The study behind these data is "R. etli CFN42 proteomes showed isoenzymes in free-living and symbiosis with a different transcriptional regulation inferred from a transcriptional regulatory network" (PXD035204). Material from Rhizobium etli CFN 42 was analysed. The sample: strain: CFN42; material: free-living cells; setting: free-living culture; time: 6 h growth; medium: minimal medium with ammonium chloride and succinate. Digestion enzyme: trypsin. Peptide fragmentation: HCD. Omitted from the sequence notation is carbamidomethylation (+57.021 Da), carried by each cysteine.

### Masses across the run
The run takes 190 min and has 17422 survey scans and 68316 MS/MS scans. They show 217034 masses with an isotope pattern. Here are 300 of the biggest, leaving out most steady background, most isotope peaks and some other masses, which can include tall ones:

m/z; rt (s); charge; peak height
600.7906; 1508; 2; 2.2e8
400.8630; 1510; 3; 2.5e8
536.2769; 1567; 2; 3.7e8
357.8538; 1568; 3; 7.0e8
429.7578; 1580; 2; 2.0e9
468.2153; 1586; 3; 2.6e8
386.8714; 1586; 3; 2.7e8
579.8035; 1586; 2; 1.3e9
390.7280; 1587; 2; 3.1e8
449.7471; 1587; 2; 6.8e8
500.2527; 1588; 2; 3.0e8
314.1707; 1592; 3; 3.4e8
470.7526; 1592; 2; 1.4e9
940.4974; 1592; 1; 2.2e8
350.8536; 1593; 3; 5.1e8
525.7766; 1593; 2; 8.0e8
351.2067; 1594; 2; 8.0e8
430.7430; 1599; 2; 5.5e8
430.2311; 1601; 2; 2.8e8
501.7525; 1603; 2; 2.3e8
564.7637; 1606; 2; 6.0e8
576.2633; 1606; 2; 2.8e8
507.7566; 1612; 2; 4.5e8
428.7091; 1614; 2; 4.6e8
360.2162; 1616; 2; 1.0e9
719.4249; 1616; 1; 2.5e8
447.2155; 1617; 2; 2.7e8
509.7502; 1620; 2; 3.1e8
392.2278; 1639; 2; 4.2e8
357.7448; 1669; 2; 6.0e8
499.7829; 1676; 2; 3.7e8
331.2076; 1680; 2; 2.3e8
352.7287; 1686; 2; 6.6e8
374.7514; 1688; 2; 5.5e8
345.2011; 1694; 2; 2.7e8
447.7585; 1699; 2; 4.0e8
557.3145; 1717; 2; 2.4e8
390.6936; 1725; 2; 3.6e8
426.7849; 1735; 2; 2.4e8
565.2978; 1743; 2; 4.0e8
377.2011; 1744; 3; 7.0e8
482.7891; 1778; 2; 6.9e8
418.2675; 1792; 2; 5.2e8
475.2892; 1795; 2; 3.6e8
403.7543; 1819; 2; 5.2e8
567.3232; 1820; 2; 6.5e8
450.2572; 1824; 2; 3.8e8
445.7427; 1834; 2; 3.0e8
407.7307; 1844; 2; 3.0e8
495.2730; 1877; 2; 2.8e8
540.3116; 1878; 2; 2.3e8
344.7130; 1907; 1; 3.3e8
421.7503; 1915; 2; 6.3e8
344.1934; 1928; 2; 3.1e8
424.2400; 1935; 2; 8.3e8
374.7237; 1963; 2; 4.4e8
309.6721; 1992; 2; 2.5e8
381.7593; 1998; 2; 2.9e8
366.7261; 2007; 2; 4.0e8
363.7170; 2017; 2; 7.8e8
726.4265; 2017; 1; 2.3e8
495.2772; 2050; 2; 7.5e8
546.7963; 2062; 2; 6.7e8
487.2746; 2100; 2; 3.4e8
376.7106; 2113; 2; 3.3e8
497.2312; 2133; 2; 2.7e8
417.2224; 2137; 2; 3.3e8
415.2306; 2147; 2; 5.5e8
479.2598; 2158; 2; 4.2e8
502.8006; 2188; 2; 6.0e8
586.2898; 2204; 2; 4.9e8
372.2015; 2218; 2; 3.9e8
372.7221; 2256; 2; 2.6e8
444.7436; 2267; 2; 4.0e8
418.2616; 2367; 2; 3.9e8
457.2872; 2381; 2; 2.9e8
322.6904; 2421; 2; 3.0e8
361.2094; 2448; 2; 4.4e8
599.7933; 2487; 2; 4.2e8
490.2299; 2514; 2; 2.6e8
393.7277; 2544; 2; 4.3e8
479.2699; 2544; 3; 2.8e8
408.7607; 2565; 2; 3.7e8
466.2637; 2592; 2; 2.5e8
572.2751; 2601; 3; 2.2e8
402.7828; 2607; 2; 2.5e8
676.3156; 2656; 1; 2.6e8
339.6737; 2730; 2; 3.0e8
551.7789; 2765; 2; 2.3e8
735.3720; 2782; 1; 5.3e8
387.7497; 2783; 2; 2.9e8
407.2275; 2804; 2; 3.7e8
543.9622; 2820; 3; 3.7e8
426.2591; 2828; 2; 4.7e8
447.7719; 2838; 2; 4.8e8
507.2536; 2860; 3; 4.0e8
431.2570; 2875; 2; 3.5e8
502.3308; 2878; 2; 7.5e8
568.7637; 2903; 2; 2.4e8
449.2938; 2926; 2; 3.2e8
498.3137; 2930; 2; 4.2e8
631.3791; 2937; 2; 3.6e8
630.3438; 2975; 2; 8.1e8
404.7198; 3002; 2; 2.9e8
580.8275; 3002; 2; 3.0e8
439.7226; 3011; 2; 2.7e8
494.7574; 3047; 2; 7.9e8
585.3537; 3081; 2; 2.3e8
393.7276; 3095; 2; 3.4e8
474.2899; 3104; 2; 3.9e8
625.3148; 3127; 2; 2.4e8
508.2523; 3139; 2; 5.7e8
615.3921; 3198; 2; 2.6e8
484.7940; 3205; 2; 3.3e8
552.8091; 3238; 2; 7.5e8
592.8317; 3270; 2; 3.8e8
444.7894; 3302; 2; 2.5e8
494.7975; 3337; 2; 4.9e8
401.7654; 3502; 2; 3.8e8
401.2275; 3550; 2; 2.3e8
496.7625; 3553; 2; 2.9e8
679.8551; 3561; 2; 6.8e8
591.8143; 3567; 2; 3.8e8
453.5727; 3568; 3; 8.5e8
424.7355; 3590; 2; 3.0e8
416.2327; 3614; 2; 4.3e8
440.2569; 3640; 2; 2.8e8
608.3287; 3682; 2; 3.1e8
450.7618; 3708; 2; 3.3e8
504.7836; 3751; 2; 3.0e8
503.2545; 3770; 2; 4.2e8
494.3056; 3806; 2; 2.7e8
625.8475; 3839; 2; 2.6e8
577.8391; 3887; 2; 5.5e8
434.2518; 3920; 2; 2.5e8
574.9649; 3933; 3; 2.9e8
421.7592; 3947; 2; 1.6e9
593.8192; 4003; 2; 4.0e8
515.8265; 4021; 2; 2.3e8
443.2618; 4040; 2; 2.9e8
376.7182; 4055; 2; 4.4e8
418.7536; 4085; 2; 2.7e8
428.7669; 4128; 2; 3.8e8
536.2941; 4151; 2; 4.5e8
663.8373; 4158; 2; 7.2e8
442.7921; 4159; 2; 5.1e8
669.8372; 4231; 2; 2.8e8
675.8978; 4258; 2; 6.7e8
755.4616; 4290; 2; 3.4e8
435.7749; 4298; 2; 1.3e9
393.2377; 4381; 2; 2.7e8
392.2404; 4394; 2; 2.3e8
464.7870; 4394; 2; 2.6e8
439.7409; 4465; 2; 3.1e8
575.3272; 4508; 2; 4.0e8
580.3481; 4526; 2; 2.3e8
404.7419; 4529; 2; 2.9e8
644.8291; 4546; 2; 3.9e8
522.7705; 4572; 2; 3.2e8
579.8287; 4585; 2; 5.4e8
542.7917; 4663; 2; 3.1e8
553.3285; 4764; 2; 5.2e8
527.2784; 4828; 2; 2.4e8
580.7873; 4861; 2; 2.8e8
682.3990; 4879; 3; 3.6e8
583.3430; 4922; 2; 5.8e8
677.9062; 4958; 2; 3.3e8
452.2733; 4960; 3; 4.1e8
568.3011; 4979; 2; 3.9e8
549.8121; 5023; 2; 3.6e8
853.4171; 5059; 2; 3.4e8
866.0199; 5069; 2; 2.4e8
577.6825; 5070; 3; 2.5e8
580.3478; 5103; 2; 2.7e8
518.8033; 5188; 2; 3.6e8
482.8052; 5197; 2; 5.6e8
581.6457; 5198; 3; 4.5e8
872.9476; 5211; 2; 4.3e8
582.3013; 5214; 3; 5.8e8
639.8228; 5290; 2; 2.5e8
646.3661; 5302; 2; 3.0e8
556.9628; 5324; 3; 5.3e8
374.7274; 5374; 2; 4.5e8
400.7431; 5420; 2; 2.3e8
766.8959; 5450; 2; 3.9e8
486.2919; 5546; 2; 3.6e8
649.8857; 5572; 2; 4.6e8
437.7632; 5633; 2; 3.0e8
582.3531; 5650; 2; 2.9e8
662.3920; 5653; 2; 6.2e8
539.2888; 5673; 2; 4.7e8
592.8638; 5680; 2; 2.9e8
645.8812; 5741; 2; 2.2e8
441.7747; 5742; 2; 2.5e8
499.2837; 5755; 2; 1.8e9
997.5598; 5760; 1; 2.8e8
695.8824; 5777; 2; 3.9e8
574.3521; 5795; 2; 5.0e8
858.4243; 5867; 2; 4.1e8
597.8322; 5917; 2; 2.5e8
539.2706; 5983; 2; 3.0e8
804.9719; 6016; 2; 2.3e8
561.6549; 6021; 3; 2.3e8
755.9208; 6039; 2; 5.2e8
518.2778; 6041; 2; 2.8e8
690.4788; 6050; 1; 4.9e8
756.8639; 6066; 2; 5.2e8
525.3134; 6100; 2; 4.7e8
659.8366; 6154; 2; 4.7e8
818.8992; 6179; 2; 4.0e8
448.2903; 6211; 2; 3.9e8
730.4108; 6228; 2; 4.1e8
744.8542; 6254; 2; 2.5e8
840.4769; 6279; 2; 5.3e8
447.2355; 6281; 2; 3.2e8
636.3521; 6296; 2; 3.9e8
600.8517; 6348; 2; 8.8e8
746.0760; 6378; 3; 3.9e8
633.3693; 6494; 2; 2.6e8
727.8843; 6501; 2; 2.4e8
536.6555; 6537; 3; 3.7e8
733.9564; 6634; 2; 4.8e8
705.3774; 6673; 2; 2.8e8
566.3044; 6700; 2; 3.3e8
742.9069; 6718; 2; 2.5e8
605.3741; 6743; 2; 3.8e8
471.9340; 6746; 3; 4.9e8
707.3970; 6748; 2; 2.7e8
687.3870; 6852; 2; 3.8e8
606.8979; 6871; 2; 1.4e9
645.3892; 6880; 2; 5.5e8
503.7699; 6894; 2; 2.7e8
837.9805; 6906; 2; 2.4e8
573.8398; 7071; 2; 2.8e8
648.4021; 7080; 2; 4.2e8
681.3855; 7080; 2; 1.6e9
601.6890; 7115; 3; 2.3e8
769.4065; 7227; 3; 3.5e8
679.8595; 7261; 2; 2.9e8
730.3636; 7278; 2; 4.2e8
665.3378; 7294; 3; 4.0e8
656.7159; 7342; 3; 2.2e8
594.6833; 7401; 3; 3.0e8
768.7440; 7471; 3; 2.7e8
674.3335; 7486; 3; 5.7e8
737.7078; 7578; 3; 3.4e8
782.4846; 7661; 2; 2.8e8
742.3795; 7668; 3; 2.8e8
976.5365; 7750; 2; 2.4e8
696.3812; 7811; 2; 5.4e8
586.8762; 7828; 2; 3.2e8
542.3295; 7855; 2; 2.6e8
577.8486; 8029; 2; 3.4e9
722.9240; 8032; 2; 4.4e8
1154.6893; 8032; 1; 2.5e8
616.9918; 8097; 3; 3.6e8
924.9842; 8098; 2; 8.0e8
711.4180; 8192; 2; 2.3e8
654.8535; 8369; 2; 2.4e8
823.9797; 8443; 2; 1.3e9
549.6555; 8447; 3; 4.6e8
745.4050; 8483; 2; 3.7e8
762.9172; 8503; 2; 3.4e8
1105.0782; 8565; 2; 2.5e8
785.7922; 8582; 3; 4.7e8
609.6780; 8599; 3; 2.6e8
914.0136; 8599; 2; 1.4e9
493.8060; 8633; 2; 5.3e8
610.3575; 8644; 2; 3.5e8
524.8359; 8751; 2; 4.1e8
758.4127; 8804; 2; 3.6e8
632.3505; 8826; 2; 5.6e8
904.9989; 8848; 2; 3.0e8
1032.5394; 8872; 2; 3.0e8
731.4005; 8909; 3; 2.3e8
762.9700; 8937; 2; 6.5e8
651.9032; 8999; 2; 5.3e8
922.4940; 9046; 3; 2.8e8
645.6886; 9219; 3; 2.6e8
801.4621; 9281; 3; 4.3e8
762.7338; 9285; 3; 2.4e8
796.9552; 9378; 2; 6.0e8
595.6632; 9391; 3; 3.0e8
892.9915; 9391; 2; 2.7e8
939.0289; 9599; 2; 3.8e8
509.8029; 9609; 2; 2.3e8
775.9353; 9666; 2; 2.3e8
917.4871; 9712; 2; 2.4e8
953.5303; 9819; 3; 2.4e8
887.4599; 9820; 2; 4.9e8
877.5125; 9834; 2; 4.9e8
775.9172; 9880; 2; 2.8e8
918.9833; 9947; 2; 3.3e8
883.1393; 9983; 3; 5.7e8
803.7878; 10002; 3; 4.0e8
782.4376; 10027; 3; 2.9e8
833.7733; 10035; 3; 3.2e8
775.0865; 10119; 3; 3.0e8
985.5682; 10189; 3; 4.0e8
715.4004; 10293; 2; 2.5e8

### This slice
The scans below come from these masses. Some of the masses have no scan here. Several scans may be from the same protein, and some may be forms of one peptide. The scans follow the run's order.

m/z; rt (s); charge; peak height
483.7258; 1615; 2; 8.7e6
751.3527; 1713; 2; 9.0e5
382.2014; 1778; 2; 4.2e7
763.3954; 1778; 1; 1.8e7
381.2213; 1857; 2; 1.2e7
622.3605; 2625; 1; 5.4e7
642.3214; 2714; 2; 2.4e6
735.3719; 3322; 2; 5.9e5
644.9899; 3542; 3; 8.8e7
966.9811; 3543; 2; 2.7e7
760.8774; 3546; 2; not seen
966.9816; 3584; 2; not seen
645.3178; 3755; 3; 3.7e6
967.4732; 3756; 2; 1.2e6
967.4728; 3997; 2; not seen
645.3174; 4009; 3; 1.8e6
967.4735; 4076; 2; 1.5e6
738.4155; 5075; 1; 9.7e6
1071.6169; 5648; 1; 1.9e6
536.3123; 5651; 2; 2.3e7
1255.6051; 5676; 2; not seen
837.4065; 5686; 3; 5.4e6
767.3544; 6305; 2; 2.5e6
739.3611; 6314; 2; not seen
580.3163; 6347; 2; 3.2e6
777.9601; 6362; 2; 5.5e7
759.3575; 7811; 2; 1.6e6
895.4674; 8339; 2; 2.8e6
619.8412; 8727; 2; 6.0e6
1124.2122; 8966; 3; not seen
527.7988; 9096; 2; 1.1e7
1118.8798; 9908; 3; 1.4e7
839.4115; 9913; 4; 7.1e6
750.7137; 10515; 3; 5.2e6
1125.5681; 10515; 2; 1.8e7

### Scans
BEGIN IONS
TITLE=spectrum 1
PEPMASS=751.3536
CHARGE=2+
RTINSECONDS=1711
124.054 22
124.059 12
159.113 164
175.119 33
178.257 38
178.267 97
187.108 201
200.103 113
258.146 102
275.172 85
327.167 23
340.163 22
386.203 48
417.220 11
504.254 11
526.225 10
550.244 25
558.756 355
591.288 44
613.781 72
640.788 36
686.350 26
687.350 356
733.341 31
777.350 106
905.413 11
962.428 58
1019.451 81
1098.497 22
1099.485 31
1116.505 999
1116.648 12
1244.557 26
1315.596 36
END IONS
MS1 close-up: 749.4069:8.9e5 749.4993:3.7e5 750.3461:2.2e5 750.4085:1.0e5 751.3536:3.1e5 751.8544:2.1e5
Best match: SVAQPGGQGESSGGQR, secure
Peak identities:
mz,ion
175.119,y1+
417.220,y4+
504.254,y5+
591.288,y6+
777.350,y8+
905.413,y9+
962.428,y10+
1019.451,y11+
1116.505,y12+
558.756,y12++
1244.557,y13+
1315.596,y14+
187.108,b2+
258.146,b3+
386.203,b4+
1098.497,y12-H2O+
1099.485,y12-NH3+
550.244,y12-NH3++
613.781,y13-H2O++
159.113,a2+
200.103,internal AQ
340.163,internal QPGG
526.225,internal PGGQGE

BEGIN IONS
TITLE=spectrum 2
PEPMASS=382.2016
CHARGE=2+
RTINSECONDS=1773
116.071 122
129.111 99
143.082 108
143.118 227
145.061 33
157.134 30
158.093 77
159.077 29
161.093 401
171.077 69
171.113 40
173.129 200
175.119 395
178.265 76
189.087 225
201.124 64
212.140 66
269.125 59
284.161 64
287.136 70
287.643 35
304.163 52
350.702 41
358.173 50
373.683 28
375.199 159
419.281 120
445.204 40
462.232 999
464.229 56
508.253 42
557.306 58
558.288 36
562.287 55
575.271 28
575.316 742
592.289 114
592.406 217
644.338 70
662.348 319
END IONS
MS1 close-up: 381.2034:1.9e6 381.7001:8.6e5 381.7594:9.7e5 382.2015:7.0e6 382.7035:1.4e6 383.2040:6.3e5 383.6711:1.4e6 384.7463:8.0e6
Best match: TSLSAER, secure
Peak identities:
mz,ion
175.119,y1+
304.163,y2+
375.199,y3+
462.232,y4+
575.316,y5+
662.348,y6+
189.087,b2+
158.093,y1-NH3+
287.136,y2-NH3+
358.173,y3-NH3+
445.204,y4-NH3+
557.306,y5-H2O+
558.288,y5-NH3+
644.338,y6-H2O+
171.077,b2-H2O+
284.161,b3-H2O+
161.093,a2+
159.077,internal SA
173.129,internal SL-CO
201.124,internal SL

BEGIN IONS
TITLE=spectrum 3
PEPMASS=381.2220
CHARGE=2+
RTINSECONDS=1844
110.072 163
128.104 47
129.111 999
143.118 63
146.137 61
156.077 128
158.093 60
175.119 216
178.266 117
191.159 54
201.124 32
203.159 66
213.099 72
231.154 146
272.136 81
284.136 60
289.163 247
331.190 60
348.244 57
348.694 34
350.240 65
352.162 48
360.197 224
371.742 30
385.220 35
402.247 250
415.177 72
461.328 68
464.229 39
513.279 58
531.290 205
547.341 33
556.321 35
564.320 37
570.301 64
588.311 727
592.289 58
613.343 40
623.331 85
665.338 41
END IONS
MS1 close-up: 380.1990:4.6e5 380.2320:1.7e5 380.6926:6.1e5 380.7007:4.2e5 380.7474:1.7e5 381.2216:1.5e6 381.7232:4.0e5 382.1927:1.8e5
Best match: no peptide assigned

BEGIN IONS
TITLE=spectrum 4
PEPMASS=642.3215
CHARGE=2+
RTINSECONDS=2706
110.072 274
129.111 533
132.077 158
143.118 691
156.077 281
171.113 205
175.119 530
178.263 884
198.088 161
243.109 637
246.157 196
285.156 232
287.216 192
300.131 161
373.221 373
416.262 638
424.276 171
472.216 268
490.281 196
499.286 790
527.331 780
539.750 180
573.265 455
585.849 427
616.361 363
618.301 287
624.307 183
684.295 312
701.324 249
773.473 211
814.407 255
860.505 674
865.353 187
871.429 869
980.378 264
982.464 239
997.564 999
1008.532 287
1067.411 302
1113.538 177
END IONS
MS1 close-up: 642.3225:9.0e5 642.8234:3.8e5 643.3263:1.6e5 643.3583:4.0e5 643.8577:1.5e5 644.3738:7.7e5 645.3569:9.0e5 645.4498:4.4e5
Best match: GINQGLQTTQSH, secure
Peak identities:
mz,ion
156.077,y1+
243.109,y2+
472.216,y4+
573.265,y5+
701.324,y6+
814.407,y7+
871.429,y8+
1113.538,y10+
171.113,b2+
285.156,b3+
684.295,y6-NH3+
982.464,y9-NH3+
143.118,a2+
300.131,internal NQG
110.072,H immonium

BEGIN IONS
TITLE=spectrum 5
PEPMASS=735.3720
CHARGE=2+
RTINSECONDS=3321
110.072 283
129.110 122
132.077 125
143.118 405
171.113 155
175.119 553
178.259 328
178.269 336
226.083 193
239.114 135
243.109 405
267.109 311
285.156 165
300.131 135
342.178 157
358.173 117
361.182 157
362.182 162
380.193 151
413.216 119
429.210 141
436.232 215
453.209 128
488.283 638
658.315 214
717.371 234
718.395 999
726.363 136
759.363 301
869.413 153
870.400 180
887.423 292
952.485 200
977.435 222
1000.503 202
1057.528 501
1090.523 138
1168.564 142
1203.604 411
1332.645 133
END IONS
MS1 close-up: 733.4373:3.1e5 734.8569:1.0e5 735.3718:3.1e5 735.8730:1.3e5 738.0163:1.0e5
Relative to scan 4, this peptide measures about 186.10 Da heavier. Recurring here: scan 4's b2+ and b3+. Shifted by that mass: scan 4's y1+ to 342.178 (y3+ here), y2+ to 429.210 (y4+ here), y4+ to 658.315 (y6+ here), y5+ to 759.363 (y7+ here), y6+ to 887.423 (y8+ here).
Best match: GINQGLQTTQSHVS, secure
Peak identities:
mz,ion
342.178,y3+
429.210,y4+
658.315,y6+
759.363,y7+
887.423,y8+
1000.503,y9+
1057.528,y10+
171.113,b2+
285.156,b3+
413.216,b4+
869.413,y8-H2O+
870.400,y8-NH3+
1168.564,y11-NH3+
453.209,b5-NH3+
143.118,a2+
726.363,precursor-H2O++
300.131,internal NQG
110.072,H immonium

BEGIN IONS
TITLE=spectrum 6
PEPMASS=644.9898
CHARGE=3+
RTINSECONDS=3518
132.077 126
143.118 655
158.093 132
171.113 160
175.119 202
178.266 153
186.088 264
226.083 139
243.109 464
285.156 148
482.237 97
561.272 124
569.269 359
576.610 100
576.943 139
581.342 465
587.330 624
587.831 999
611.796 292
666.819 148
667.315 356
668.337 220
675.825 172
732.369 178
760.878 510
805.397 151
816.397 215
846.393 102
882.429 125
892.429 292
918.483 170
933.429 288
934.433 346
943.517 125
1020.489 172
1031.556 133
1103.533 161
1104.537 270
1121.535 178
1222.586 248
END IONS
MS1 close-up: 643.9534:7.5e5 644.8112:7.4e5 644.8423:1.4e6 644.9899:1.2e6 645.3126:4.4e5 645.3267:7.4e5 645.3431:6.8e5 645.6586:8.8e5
Against scan 5, the neutral mass is about 463.22 Da heavier. The peaks in common include that scan's b2+ and b3+. Moved by the same mass: that scan's y3+ to 805.397 (y7+ here), y4+ to 892.429 (y8+ here), y6+ to 1121.535 (y10+ here), y7+ to 1222.586 (y11+ here).
Best match: GINQGLQTTQSHVSSGYR, secure
Peak identities:
mz,ion
175.119,y1+
482.237,y4+
569.269,y5+
668.337,y6+
805.397,y7+
892.429,y8+
1020.489,y9+
1121.535,y10+
561.272,y10++
1222.586,y11+
611.796,y11++
675.825,y12++
732.369,y13++
760.878,y14++
171.113,b2+
285.156,b3+
158.093,y1-NH3+
1103.533,y10-H2O+
666.819,y12-H2O++
667.315,y12-NH3++
816.397,y15-NH3++
143.118,a2+
186.088,internal QG
243.109,internal NQ

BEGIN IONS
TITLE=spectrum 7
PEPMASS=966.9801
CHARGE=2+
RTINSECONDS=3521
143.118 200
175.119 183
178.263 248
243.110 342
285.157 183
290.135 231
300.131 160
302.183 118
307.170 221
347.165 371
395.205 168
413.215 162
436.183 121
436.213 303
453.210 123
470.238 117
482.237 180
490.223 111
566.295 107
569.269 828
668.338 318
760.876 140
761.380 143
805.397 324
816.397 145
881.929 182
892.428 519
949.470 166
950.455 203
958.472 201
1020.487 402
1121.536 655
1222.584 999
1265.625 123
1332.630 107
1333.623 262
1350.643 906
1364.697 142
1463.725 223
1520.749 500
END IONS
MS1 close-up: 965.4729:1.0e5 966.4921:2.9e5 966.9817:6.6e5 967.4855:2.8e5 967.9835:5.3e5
The same neutral mass as scan 6, in a different charge state and at about the same time. Recurring here: scan 6's y5+, y6+, y7+, y8+, y9+, y10+, y11+ and y14++.
Best match: GINQGLQTTQSHVSSGYR, secure
Peak identities:
mz,ion
175.119,y1+
395.205,y3+
482.237,y4+
569.269,y5+
668.338,y6+
805.397,y7+
892.428,y8+
1020.487,y9+
1121.536,y10+
1222.584,y11+
1350.643,y12+
1463.725,y13+
1520.749,y14+
760.876,y14++
881.929,y16++
285.157,b3+
413.215,b4+
470.238,b5+
1265.625,b12+
1364.697,b13+
1332.630,y12-H2O+
1333.623,y12-NH3+
816.397,y15-NH3++
453.210,b5-NH3+
566.295,b6-NH3+
143.118,a2+
958.472,precursor-NH3++
243.110,internal NQ
300.131,internal NQG
761.380,y14++ M+1

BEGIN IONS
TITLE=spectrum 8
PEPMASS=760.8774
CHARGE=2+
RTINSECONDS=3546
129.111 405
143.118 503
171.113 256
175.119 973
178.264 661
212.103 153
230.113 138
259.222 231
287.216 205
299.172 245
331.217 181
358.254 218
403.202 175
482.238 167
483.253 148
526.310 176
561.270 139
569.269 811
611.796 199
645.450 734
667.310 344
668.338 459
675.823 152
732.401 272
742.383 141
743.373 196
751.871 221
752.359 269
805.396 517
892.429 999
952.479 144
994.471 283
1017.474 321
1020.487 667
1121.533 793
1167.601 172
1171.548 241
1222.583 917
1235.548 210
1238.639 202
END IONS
Relative to scan 7, the neutral mass is about 412.21 Da lighter. The peaks in common include scan 7's y4+, y5+, y6+, y7+, y8+, y9+, y10+ and y11+. Moved by the same mass, divided by the ion's charge: that scan's b13+ to 952.479 (b9+ here), y16++ to 675.823 (y12++ here).
Best match: GLQTTQSHVSSGYR, secure
Peak identities:
mz,ion
175.119,y1+
482.238,y4+
569.269,y5+
668.338,y6+
805.396,y7+
403.202,y7++
892.429,y8+
1020.487,y9+
1121.533,y10+
561.270,y10++
1222.583,y11+
611.796,y11++
675.823,y12++
171.113,b2+
299.172,b3+
952.479,b9+
667.310,y12-NH3++
483.253,b5-H2O+
143.118,a2+
751.871,precursor-H2O++
752.359,precursor-NH3++
212.103,internal QT-H2O
230.113,internal QT

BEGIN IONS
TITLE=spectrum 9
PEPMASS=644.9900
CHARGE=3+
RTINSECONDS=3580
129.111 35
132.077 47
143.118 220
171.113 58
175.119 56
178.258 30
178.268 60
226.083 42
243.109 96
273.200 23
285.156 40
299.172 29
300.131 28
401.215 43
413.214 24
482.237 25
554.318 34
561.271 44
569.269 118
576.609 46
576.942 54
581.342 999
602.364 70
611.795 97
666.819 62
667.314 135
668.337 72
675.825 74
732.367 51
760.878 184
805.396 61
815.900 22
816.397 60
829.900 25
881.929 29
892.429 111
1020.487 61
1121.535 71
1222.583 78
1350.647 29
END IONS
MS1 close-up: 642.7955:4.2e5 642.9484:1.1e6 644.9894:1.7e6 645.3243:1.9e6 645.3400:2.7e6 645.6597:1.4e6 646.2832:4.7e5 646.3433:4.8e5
Same precursor as scan 6. The peaks in common include scan 6's y9+, y10+, y10++, y11+, y11++, y12++, y13++ and y14++.
Best match: GINQGLQTTQSHVSSGYR, secure
Peak identities:
mz,ion
175.119,y1+
482.237,y4+
569.269,y5+
668.337,y6+
805.396,y7+
892.429,y8+
1020.487,y9+
1121.535,y10+
561.271,y10++
1222.583,y11+
611.795,y11++
1350.647,y12+
675.825,y12++
732.367,y13++
760.878,y14++
881.929,y16++
171.113,b2+
285.156,b3+
413.214,b4+
666.819,y12-H2O++
667.314,y12-NH3++
815.900,y15-H2O++
816.397,y15-NH3++
143.118,a2+
243.109,internal NQ
299.172,internal QGL
300.131,internal NQG

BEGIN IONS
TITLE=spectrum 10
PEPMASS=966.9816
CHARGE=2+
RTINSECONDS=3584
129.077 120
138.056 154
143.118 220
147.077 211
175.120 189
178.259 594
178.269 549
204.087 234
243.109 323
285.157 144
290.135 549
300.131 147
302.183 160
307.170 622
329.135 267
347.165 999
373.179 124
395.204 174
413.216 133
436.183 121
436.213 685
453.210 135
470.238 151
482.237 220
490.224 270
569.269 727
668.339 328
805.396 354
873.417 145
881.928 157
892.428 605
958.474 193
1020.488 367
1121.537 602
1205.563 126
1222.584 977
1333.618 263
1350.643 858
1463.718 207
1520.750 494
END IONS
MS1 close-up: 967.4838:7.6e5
Same neutral mass as scan 9, at another charge and at about the same time. Recurring here: that scan's y6+, y7+, y8+, y9+, y10+, y11+, y12+ and y16++.
Best match: GINQGLQTTQSHVSSGYR, secure
Peak identities:
mz,ion
175.120,y1+
395.204,y3+
482.237,y4+
569.269,y5+
668.339,y6+
805.396,y7+
892.428,y8+
1020.488,y9+
1121.537,y10+
1222.584,y11+
1350.643,y12+
1463.718,y13+
1520.750,y14+
881.928,y16++
285.157,b3+
413.216,b4+
470.238,b5+
1205.563,y11-NH3+
1333.618,y12-NH3+
873.417,y16-NH3++
453.210,b5-NH3+
143.118,a2+
958.474,precursor-NH3++
243.109,internal NQ
300.131,internal NQG

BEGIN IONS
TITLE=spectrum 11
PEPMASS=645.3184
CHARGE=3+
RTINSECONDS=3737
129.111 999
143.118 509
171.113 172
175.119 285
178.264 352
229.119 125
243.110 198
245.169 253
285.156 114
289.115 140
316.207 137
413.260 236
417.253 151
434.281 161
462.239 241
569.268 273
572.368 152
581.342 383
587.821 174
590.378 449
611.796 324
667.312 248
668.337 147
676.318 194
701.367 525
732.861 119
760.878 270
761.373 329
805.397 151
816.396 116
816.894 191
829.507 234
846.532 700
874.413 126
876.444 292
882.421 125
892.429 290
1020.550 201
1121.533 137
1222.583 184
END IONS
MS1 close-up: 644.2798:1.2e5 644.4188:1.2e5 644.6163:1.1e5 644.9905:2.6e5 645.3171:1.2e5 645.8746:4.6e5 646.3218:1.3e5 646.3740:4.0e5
Compared with scan 10, this peptide measures about 0.98 Da heavier. Shared peaks include that scan's b3+, y1+, y5+, y6+, y7+, y8+, y10+ and y11+. Moved by the same mass, divided by the ion's charge: scan 10's y16++ to 882.421.
Best match: GINQGLQ[Deamidated]TTQSHVSSGYR, secure
Peak identities:
mz,ion
175.119,y1+
569.268,y5+
668.337,y6+
805.397,y7+
892.429,y8+
1121.533,y10+
1222.583,y11+
611.796,y11++
676.318,y12++
732.861,y13++
761.373,y14++
882.421,y16++
171.113,b2+
285.156,b3+
874.413,y8-H2O+
667.312,y12-H2O++
816.396,y15-H2O++
143.118,a2+
816.894,y15-H2O++ M+1

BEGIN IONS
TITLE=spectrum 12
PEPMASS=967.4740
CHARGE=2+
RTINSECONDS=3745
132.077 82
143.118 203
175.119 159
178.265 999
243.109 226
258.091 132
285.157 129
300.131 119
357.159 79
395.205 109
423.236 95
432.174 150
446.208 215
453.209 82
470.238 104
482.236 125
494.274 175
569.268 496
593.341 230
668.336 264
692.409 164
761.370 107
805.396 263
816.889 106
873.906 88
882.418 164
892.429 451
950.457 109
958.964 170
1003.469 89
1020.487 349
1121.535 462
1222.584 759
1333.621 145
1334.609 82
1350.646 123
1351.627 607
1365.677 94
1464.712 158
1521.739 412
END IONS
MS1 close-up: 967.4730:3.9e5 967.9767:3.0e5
Same neutral mass as scan 11, at another charge and at about the same time. The peaks in common include scan 11's y5+, y6+, y7+, y8+, y10+, y11+, y14++ and y16++.
Best match: GINQGLQ[Deamidated]TTQSHVSSGYR, secure
Peak identities:
mz,ion
175.119,y1+
395.205,y3+
482.236,y4+
569.268,y5+
668.336,y6+
805.396,y7+
892.429,y8+
1020.487,y9+
1121.535,y10+
1222.584,y11+
1351.627,y12+
1464.712,y13+
1521.739,y14+
761.370,y14++
882.418,y16++
285.157,b3+
470.238,b5+
1365.677,b13+
1003.469,y9-NH3+
1333.621,y12-H2O+
1334.609,y12-NH3+
816.889,y15-NH3++
873.906,y16-NH3++
453.209,b5-NH3+
143.118,a2+
958.964,precursor-NH3++
243.109,internal NQ
300.131,internal NQG

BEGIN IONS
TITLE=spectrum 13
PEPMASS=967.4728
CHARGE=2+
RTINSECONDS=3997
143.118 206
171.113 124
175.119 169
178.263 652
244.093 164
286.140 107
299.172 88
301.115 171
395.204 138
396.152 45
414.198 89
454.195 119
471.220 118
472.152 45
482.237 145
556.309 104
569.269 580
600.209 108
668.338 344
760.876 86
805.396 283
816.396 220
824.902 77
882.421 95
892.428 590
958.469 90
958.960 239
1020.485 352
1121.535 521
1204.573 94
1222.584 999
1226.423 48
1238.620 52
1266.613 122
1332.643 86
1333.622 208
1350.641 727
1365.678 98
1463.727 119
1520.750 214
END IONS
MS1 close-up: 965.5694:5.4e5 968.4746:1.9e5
Same neutral mass as scan 11, at another charge, but 4 min later. A modification may sit on another residue here, which would move the fragments between the two sites. Recurring here: scan 11's y1+, y5+, y6+, y7+, y8+, y10+, y11+ and y16++.
Best match: GIN[Deamidated]QGLQTTQSHVSSGYR, secure
Peak identities:
mz,ion
175.119,y1+
395.204,y3+
482.237,y4+
569.269,y5+
668.338,y6+
805.396,y7+
892.428,y8+
1020.485,y9+
1121.535,y10+
1222.584,y11+
1350.641,y12+
1463.727,y13+
1520.750,y14+
760.876,y14++
824.902,y15++
882.421,y16++
171.113,b2+
286.140,b3+
414.198,b4+
471.220,b5+
1266.613,b12+
1365.678,b13+
1204.573,y11-H2O+
1332.643,y12-H2O+
1333.622,y12-NH3+
816.396,y15-NH3++
454.195,b5-NH3+
143.118,a2+
1238.620,a12+
958.469,precursor-H2O++
958.960,precursor-NH3++
244.093,internal N[Deamidated]Q
299.172,internal QGL
301.115,internal N[Deamidated]QG

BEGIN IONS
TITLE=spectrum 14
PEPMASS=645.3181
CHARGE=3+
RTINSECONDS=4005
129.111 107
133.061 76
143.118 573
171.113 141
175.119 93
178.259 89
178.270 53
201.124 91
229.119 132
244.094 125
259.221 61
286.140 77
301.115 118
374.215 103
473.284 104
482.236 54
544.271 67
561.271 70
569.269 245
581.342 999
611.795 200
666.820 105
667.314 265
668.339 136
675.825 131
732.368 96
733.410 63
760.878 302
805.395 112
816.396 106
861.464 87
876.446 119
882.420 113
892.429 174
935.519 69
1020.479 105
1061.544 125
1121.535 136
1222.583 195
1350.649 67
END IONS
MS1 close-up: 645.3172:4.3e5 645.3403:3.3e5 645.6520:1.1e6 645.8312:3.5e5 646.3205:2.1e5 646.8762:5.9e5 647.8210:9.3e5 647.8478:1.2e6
Same precursor as scan 11, but 4 min later. A modification may sit on another residue here, which would move the fragments between the two sites. The peaks in common include that scan's y5+, y6+, y7+, y8+, y10+, y11+, y11++ and y16++.
Best match: GIN[Deamidated]QGLQTTQSHVSSGYR, probable; or GINQ[Deamidated]GLQTTQSHVSSGYR, outside chance
Positional isomers that this scan does not fully resolve.
Peak identities (best match):
mz,ion
175.119,y1+
482.236,y4+
569.269,y5+
668.339,y6+
805.395,y7+
892.429,y8+
1020.479,y9+
1121.535,y10+
561.271,y10++
1222.583,y11+
611.795,y11++
1350.649,y12+
675.825,y12++
732.368,y13++
760.878,y14++
882.420,y16++
171.113,b2+
286.140,b3+
666.820,y12-H2O++
667.314,y12-NH3++
816.396,y15-NH3++
143.118,a2+
201.124,internal IN[Deamidated]-CO
229.119,internal IN[Deamidated]
244.094,internal N[Deamidated]Q
301.115,internal N[Deamidated]QG

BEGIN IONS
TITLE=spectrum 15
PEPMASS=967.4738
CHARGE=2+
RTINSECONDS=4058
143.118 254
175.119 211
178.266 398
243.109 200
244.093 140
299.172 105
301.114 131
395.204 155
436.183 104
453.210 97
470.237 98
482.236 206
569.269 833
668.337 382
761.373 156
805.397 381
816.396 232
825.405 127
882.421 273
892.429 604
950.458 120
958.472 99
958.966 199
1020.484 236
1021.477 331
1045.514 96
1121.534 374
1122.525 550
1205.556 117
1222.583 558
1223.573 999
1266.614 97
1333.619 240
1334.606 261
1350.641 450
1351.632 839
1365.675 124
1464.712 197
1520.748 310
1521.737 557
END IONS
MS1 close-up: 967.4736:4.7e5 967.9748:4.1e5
Same neutral mass as scan 11, in a different charge state, but 5 min later. A modification may sit on another residue here, which would move the fragments between the two sites. Shared peaks include that scan's y1+, y5+, y6+, y7+, y8+, y14++ and y16++.
Best match: GINQGLQTTQ[Deamidated]SHVSSGYR, favoured; or GINQGLQ[Deamidated]TTQSHVSSGYR, outside chance
Positional isomers that this scan does not fully resolve.
Peak identities (best match):
mz,ion
175.119,y1+
395.204,y3+
482.236,y4+
569.269,y5+
668.337,y6+
805.397,y7+
892.429,y8+
1021.477,y9+
1122.525,y10+
1223.573,y11+
1351.632,y12+
1464.712,y13+
1521.737,y14+
761.373,y14++
825.405,y15++
882.421,y16++
470.237,b5+
1266.614,b12+
1365.675,b13+
1205.556,y11-H2O+
1333.619,y12-H2O+
1334.606,y12-NH3+
816.396,y15-H2O++
453.210,b5-NH3+
143.118,a2+
958.472,precursor-H2O++
958.966,precursor-NH3++
243.109,internal NQ
299.172,internal QGL

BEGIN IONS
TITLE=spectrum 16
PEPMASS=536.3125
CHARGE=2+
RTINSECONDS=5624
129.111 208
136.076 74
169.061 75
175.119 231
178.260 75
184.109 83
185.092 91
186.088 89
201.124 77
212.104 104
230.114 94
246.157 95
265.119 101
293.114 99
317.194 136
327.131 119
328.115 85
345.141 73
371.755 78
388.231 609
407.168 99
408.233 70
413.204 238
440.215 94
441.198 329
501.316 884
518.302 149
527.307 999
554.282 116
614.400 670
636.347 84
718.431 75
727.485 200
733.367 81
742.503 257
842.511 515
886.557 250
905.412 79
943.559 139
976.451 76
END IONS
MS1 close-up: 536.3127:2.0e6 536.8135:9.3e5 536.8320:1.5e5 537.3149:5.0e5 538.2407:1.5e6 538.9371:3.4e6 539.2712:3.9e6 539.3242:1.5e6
Best match: QTDLLIAAAR, secure
Peak identities:
mz,ion
175.119,y1+
246.157,y2+
317.194,y3+
388.231,y4+
501.316,y5+
614.400,y6+
727.485,y7+
842.511,y8+
943.559,y9+
230.114,b2+
345.141,b3+
212.104,b2-H2O+
327.131,b3-H2O+
328.115,b3-NH3+
440.215,b4-H2O+
441.198,b4-NH3+
554.282,b5-NH3+
527.307,precursor-H2O++

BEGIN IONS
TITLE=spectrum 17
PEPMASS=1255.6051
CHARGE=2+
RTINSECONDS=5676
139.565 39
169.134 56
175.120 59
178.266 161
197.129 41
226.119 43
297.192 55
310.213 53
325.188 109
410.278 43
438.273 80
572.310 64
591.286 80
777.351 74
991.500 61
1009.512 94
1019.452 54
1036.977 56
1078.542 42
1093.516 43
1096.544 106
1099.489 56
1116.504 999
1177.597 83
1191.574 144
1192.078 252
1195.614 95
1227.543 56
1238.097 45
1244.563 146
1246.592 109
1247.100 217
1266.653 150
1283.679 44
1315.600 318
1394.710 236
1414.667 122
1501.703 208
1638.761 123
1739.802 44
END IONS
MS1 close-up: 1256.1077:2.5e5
Against scan 1, the neutral mass is about 1008.50 Da heavier. Recurring here: that scan's y1+, y6+, y8+, y11+, y12+, y13+ and y14+. Moved by the same mass: that scan's b2+ to 1195.614 (b12+ here), b3+ to 1266.653 (b13+ here), b4+ to 1394.710 (b14+ here).
Best match: GAPVIFDATHSVAQPGGQGESSGGQR, secure
Peak identities:
mz,ion
175.120,y1+
591.286,y6+
777.351,y8+
1019.452,y11+
1116.504,y12+
1244.563,y13+
1315.600,y14+
1414.667,y15+
1501.703,y16+
1638.761,y17+
1739.802,y18+
1036.977,y21++
1093.516,y22++
1191.574,y24++
226.119,b3+
325.188,b4+
438.273,b5+
1009.512,b10+
1096.544,b11+
1195.614,b12+
1266.653,b13+
1394.710,b14+
1227.543,y13-NH3+
991.500,b10-H2O+
1078.542,b11-H2O+
1177.597,b12-H2O+
297.192,a4+
410.278,a5+
1246.592,precursor-H2O++
1247.100,precursor-NH3++
169.134,internal PV-CO
197.129,internal PV
310.213,internal PVI
572.310,internal PVIFD
1192.078,y24++ M+1

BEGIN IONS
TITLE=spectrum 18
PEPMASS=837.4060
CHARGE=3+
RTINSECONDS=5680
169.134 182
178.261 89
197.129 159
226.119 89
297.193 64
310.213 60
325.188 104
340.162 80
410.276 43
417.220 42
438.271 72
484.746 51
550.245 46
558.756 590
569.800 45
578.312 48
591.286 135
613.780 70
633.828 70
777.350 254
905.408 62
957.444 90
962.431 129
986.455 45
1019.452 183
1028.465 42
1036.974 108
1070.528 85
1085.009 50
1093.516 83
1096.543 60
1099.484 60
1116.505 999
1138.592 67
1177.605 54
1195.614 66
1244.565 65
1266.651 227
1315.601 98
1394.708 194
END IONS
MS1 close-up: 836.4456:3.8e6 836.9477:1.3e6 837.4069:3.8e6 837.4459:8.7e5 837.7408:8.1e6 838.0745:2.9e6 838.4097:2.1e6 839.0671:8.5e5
Same neutral mass as scan 17, in a different charge state and at about the same time. Shared peaks include scan 17's y6+, y8+, y11+, y12+, y13+, y14+, y21++ and y22++.
Best match: GAPVIFDATHSVAQPGGQGESSGGQR, secure
Peak identities:
mz,ion
417.220,y4+
591.286,y6+
777.350,y8+
905.408,y9+
962.431,y10+
1019.452,y11+
1116.505,y12+
558.756,y12++
1244.565,y13+
1315.601,y14+
1036.974,y21++
1093.516,y22++
226.119,b3+
325.188,b4+
438.271,b5+
1096.543,b11+
1195.614,b12+
1266.651,b13+
633.828,b13++
1394.708,b14+
1099.484,y12-NH3+
550.245,y12-NH3++
613.780,y13-H2O++
1028.465,y21-NH3++
1085.009,y22-NH3++
1177.605,b12-H2O+
297.193,a4+
410.276,a5+
169.134,internal PV-CO
197.129,internal PV
310.213,internal PVI
340.162,internal QPGG

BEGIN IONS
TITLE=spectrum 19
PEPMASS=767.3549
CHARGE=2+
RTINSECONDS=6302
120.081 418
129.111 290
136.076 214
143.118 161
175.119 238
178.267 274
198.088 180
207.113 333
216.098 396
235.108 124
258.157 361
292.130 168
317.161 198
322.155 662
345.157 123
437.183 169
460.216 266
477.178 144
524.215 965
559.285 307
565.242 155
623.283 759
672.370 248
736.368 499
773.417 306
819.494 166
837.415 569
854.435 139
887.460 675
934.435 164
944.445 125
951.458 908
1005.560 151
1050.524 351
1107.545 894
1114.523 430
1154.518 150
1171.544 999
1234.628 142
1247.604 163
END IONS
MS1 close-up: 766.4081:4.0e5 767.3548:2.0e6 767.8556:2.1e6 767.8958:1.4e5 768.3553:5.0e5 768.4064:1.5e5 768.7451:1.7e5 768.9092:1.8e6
Best match: GASFGYNTLVSDM[Oxidation]R, secure
Peak identities:
mz,ion
175.119,y1+
322.155,y2+
437.183,y3+
524.215,y4+
623.283,y5+
736.368,y6+
837.415,y7+
951.458,y8+
1114.523,y9+
1171.544,y10+
216.098,b3+
258.157,y2-CH4SO+
460.216,y4-CH4SO+
559.285,y5-CH4SO+
672.370,y6-CH4SO+
773.417,y7-CH4SO+
887.460,y8-CH4SO+
934.435,y8-NH3+
1050.524,y9-CH4SO+
1107.545,y10-CH4SO+
1154.518,y10-NH3+
198.088,b3-H2O+
345.157,b4-H2O+
565.242,b6-H2O+
207.113,internal SF-CO
235.108,internal SF
292.130,internal SFG
120.081,F immonium
136.076,Y immonium

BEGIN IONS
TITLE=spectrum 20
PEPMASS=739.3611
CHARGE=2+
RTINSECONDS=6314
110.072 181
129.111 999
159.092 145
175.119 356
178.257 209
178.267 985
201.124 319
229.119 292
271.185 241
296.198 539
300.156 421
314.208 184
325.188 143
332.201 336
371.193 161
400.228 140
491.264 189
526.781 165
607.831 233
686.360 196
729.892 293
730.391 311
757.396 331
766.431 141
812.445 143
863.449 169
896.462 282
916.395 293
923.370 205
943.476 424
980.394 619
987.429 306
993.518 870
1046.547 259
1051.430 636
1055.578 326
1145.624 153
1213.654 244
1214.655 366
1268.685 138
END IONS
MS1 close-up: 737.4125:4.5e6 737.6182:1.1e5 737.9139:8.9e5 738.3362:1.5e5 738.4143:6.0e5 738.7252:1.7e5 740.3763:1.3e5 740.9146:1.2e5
Best match: LSLIAGPCQM[Oxidation]ESR, secure
Peak identities:
mz,ion
175.119,y1+
923.370,y7+
980.394,y8+
1051.430,y9+
201.124,b2+
314.208,b3+
916.395,y8-CH4SO+
987.429,y9-CH4SO+
296.198,b3-H2O+

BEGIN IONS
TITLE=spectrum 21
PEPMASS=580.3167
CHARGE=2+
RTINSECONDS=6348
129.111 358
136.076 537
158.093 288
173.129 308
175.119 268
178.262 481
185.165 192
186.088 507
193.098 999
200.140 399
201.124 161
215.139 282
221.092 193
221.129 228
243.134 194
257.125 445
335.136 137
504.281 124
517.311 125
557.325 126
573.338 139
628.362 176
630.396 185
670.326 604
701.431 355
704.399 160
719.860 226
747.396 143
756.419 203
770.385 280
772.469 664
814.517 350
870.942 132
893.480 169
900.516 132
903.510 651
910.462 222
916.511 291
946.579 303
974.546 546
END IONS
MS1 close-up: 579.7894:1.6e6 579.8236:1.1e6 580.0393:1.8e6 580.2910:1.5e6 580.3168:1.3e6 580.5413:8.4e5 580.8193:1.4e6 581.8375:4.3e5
Best match: NAAMAALQTLR, secure
Peak identities:
mz,ion
175.119,y1+
517.311,y4+
630.396,y5+
701.431,y6+
772.469,y7+
903.510,y8+
974.546,y9+
186.088,b2+
257.125,b3+
158.093,a2+

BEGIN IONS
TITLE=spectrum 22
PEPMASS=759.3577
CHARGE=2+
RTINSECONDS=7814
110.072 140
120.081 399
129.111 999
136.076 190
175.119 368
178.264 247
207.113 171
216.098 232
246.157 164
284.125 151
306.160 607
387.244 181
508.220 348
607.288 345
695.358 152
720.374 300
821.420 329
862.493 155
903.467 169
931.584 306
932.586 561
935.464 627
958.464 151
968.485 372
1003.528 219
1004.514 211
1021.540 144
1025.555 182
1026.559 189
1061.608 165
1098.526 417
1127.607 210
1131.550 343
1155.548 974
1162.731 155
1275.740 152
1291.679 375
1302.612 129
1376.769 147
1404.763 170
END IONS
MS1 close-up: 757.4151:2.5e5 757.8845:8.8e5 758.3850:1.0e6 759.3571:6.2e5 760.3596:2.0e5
Against scan 19, this peptide measures about 15.99 Da lighter. Recurring here: that scan's b3+ and y1+. Shifted by that mass: scan 19's y2+ to 306.160, y4+ to 508.220, y5+ to 607.288, y6+ to 720.374, y7+ to 821.420.
Best match: GASFGYNTLVSDMR, secure
Peak identities:
mz,ion
175.119,y1+
306.160,y2+
508.220,y4+
607.288,y5+
720.374,y6+
821.420,y7+
935.464,y8+
1098.526,y9+
1155.548,y10+
1302.612,y11+
216.098,b3+
120.081,F immonium
136.076,Y immonium

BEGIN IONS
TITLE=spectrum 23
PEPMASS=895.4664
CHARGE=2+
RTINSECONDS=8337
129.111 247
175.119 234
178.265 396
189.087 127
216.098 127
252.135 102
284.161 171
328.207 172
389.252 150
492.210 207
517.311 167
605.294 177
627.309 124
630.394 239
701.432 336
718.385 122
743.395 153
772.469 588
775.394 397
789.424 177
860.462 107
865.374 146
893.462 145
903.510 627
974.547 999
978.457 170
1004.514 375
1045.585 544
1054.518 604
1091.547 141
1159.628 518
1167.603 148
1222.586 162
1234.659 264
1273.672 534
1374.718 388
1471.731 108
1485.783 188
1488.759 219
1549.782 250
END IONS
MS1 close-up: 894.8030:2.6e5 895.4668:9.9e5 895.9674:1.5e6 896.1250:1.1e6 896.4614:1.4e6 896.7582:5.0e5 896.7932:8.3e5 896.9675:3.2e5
Against scan 21, this peptide measures about 630.30 Da heavier. The peaks in common include that scan's y1+, y4+, y5+, y6+, y7+, y8+ and y9+.
Best match: TSINTNNAAMAALQTLR, secure
Peak identities:
mz,ion
175.119,y1+
389.252,y3+
517.311,y4+
630.394,y5+
701.432,y6+
772.469,y7+
903.510,y8+
974.547,y9+
1045.585,y10+
1159.628,y11+
1273.672,y12+
1374.718,y13+
1488.759,y14+
189.087,b2+
1471.731,y14-NH3+
284.161,b3-H2O+
216.098,internal NT

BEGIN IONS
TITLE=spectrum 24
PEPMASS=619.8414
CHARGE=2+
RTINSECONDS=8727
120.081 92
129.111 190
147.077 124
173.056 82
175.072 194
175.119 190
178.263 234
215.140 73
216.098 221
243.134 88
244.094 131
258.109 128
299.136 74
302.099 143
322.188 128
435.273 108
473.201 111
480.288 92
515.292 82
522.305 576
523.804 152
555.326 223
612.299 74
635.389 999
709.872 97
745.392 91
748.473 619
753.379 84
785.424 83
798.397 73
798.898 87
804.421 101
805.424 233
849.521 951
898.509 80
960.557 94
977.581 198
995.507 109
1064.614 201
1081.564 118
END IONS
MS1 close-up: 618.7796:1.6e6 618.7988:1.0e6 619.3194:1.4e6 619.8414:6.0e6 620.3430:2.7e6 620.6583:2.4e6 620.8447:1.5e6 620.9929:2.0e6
Best match: SSSQTILSLFR, secure
Peak identities:
mz,ion
175.119,y1+
322.188,y2+
435.273,y3+
522.305,y4+
635.389,y5+
748.473,y6+
849.521,y7+
977.581,y8+
1064.614,y9+
175.072,b2+
960.557,y8-NH3+
480.288,y8-H2O++
523.804,y9-H2O++
244.094,b3-H2O+
473.201,b5-H2O+
147.077,a2+
215.140,internal TI
216.098,internal SQ
120.081,F immonium

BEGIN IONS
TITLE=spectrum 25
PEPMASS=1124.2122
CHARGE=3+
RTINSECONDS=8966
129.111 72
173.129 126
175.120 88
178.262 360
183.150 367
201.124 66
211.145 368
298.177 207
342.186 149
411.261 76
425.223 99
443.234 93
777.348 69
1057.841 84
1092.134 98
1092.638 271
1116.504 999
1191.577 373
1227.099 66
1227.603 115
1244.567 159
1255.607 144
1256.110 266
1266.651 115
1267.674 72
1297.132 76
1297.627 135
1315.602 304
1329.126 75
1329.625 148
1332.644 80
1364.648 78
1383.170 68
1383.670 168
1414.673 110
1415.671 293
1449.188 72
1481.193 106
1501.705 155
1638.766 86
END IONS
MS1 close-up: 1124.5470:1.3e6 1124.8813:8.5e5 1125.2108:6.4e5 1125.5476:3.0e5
Relative to scan 18, the neutral mass is about 860.42 Da heavier. The peaks in common include scan 18's y8+, y12+, y13+ and y14+.
Best match: SLPIMTAM[Oxidation]GAPVIFDATHSVAQPGGQGESSGGQR, probable
Peak identities:
mz,ion
175.120,y1+
777.348,y8+
1116.504,y12+
1244.567,y13+
1315.602,y14+
1414.673,y15+
1501.705,y16+
1638.766,y17+
1191.577,y24++
1227.099,y25++
1255.607,y26++
1329.126,y27++
1364.648,y28++
201.124,b2+
298.177,b3+
411.261,b4+
1297.132,y27-CH4SO++
1332.644,y28-CH4SO++
173.129,a2+
183.150,internal LP-CO
211.145,internal LP
342.186,internal PIM
443.234,internal PIMT
1227.603,y25++ M+1
1256.110,y26++ M+1
1297.627,y27-CH4SO++ M+1
1329.625,y27++ M+1

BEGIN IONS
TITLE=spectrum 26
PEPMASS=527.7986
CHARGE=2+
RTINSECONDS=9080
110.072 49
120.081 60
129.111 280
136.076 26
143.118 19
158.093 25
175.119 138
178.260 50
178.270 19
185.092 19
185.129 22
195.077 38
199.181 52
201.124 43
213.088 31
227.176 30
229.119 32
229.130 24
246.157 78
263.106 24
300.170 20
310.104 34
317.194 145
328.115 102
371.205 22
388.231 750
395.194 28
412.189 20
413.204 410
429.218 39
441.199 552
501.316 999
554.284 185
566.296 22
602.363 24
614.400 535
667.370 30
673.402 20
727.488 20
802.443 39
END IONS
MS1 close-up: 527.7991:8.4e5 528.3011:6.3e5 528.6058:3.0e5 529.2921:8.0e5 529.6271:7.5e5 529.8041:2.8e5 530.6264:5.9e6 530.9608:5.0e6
Relative to scan 16, this peptide measures about 17.03 Da lighter. Recurring here: scan 16's y1+, y2+, y3+, y4+, y5+, y6+ and y7+. Shifted by that mass: that scan's b2+ to 213.088, b3+ to 328.115.
Best match: [Gln->pyro-Glu]-QTDLLIAAAR, secure
Peak identities:
mz,ion
175.119,y1+
246.157,y2+
317.194,y3+
388.231,y4+
501.316,y5+
614.400,y6+
727.488,y7+
213.088,b2+
328.115,b3+
441.199,b4+
554.284,b5+
667.370,b6+
158.093,y1-NH3+
229.130,y2-NH3+
300.170,y3-NH3+
371.205,y4-NH3+
195.077,b2-H2O+
310.104,b3-H2O+
185.092,a2+
413.204,a4+
185.129,internal IA
199.181,internal LL-CO
201.124,internal DL-CO
227.176,internal LL
229.119,internal DL

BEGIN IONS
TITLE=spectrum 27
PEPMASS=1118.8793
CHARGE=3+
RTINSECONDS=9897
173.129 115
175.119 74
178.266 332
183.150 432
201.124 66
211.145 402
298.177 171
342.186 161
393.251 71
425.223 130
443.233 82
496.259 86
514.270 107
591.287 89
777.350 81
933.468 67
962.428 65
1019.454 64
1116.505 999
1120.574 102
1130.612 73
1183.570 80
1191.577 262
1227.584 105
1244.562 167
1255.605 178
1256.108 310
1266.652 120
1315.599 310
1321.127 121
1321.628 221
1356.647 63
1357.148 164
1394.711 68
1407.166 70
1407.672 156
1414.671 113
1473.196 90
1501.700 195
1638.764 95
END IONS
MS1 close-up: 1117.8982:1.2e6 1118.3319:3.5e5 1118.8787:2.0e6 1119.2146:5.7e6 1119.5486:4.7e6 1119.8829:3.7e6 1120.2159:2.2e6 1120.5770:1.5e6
Compared with scan 25, this peptide measures about 16.00 Da lighter. Shared peaks include scan 25's y12+, y13+, y14+, y15+, y16+, y17+, y24++ and y26++. Moved by the same mass, divided by the ion's charge: scan 25's y27++ to 1321.127, y28++ to 1356.647.
Best match: SLPIMTAMGAPVIFDATHSVAQPGGQGESSGGQR, secure
Peak identities:
mz,ion
175.119,y1+
591.287,y6+
777.350,y8+
962.428,y10+
1019.454,y11+
1116.505,y12+
1244.562,y13+
1315.599,y14+
1414.671,y15+
1501.700,y16+
1638.764,y17+
1191.577,y24++
1255.605,y26++
1321.127,y27++
1356.647,y28++
1407.166,y29++
201.124,b2+
298.177,b3+
393.251,b4-H2O+
173.129,a2+
183.150,internal LP-CO
211.145,internal LP
342.186,internal PIM
443.233,internal PIMT
514.270,internal PIMTA
1256.108,y26++ M+1
1321.628,y27++ M+1
1357.148,y28++ M+1
1407.672,y29++ M+1

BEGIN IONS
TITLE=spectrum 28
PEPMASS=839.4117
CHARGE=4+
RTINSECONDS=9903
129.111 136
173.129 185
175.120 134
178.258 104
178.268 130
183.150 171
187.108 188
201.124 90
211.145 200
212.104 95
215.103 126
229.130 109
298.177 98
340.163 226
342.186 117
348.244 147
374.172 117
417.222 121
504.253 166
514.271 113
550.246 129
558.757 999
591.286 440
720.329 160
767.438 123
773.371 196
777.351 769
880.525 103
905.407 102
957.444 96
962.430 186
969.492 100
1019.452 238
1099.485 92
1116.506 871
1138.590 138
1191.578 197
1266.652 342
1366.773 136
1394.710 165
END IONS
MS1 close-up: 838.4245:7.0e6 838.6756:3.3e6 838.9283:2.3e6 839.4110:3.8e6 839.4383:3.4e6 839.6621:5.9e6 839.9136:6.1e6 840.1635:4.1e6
The same neutral mass as scan 27, in a different charge state and at about the same time. The peaks in common include that scan's b3+, y1+, y6+, y8+, y10+, y11+, y12+ and y24++.
Best match: SLPIMTAMGAPVIFDATHSVAQPGGQGESSGGQR, probable
Peak identities:
mz,ion
175.120,y1+
417.222,y4+
504.253,y5+
591.286,y6+
720.329,y7+
777.351,y8+
905.407,y9+
962.430,y10+
1019.452,y11+
1116.506,y12+
558.757,y12++
1191.578,y24++
201.124,b2+
298.177,b3+
1099.485,y12-NH3+
550.246,y12-NH3++
173.129,a2+
183.150,internal LP-CO
187.108,internal SV
211.145,internal LP
212.104,internal PGG
340.163,internal QPGG
342.186,internal PIM
514.271,internal PIMTA

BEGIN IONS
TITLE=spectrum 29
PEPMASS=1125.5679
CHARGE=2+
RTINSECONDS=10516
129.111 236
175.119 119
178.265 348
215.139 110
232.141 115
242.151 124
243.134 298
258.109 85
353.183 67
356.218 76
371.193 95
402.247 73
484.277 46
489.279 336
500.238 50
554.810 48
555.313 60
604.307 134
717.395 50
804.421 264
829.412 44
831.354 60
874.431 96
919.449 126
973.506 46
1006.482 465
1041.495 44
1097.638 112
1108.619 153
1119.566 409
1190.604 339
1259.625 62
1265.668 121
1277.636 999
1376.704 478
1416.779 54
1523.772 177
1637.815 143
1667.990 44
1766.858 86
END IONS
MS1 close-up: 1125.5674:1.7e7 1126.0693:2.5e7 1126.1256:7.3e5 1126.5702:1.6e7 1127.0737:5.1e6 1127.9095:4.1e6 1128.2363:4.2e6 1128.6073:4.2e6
Best match: IELQENFVSALSDSIDSGIGR, secure
Peak identities:
mz,ion
175.119,y1+
232.141,y2+
402.247,y4+
489.279,y5+
604.307,y6+
717.395,y7+
804.421,y8+
919.449,y9+
1006.482,y10+
1119.566,y11+
1190.604,y12+
1277.636,y13+
1376.704,y14+
1523.772,y15+
1637.815,y16+
1766.858,y17+
243.134,b2+
356.218,b3+
484.277,b4+
874.431,b7+
973.506,b8+
1259.625,y13-H2O+
215.139,a2+
242.151,internal LQ
258.109,internal QE
353.183,internal ELQ-H2O
371.193,internal ELQ
500.238,internal ELQE

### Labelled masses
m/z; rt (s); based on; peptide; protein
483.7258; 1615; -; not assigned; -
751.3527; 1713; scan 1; SVAQPGGQGESSGGQR; kdsA
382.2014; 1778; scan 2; TSLSAER; kdsA
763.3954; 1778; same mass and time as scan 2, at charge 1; TSLSAER; kdsA
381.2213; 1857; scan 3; not assigned; -
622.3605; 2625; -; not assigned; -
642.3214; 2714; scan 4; GINQGLQTTQSH; flaCch2
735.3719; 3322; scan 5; GINQGLQTTQSHVS; flaCch2
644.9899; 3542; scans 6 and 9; GINQGLQTTQSHVSSGYR; flaCch2
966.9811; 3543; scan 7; GINQGLQTTQSHVSSGYR; flaCch2
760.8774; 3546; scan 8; GLQTTQSHVSSGYR; flaCch2
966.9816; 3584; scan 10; GINQGLQTTQSHVSSGYR; flaCch2
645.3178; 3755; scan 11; GINQGLQ[Deamidated]TTQSHVSSGYR; flaCch2
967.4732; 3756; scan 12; GINQGLQ[Deamidated]TTQSHVSSGYR; flaCch2
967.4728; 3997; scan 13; GIN[Deamidated]QGLQTTQSHVSSGYR; flaCch2
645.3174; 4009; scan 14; GIN[Deamidated]QGLQTTQSHVSSGYR (site uncertain); flaCch2
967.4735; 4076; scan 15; GINQGLQTTQ[Deamidated]SHVSSGYR (site uncertain); flaCch2
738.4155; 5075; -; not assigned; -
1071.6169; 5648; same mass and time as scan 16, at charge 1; QTDLLIAAAR; kdsA
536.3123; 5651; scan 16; QTDLLIAAAR; kdsA
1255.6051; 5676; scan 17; GAPVIFDATHSVAQPGGQGESSGGQR; kdsA
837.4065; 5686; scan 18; GAPVIFDATHSVAQPGGQGESSGGQR; kdsA
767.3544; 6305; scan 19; GASFGYNTLVSDM[Oxidation]R; kdsA
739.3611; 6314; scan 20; LSLIAGPCQM[Oxidation]ESR; kdsA
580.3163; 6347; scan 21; NAAMAALQTLR; flaCch2
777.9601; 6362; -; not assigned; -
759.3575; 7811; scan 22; GASFGYNTLVSDMR; kdsA
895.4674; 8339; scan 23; TSINTNNAAMAALQTLR; flaCch2
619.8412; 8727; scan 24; SSSQTILSLFR; flaCch2
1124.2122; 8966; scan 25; SLPIMTAM[Oxidation]GAPVIFDATHSVAQPGGQGESSGGQR; kdsA
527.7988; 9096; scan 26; [Gln->pyro-Glu]-QTDLLIAAAR; kdsA
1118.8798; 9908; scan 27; SLPIMTAMGAPVIFDATHSVAQPGGQGESSGGQR; kdsA
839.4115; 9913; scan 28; SLPIMTAMGAPVIFDATHSVAQPGGQGESSGGQR; kdsA
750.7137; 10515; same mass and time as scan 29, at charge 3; IELQENFVSALSDSIDSGIGR; flaCch2
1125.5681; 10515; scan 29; IELQENFVSALSDSIDSGIGR; flaCch2

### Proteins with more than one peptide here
- Scans 1, 2, 16, 17, 18, 19, 20, 22, 25, 26, 27 and 28: 7 peptides of 2-dehydro-3-deoxyphosphooctonate aldolase (kdsA, Q2K8X0). These scans cover residues 26-38, 71-77, 128-137 and 176-223 of its 281 residues.
- Scans 4, 5, 6, 7, 8, 9, 10, 11, 12, 13, 14, 15, 21, 23, 24 and 29: 8 peptides of Flagellin (flaCch2, Q2KCF0). These scans cover residues 2-36, 239-259 and 291-301 of its 302 residues.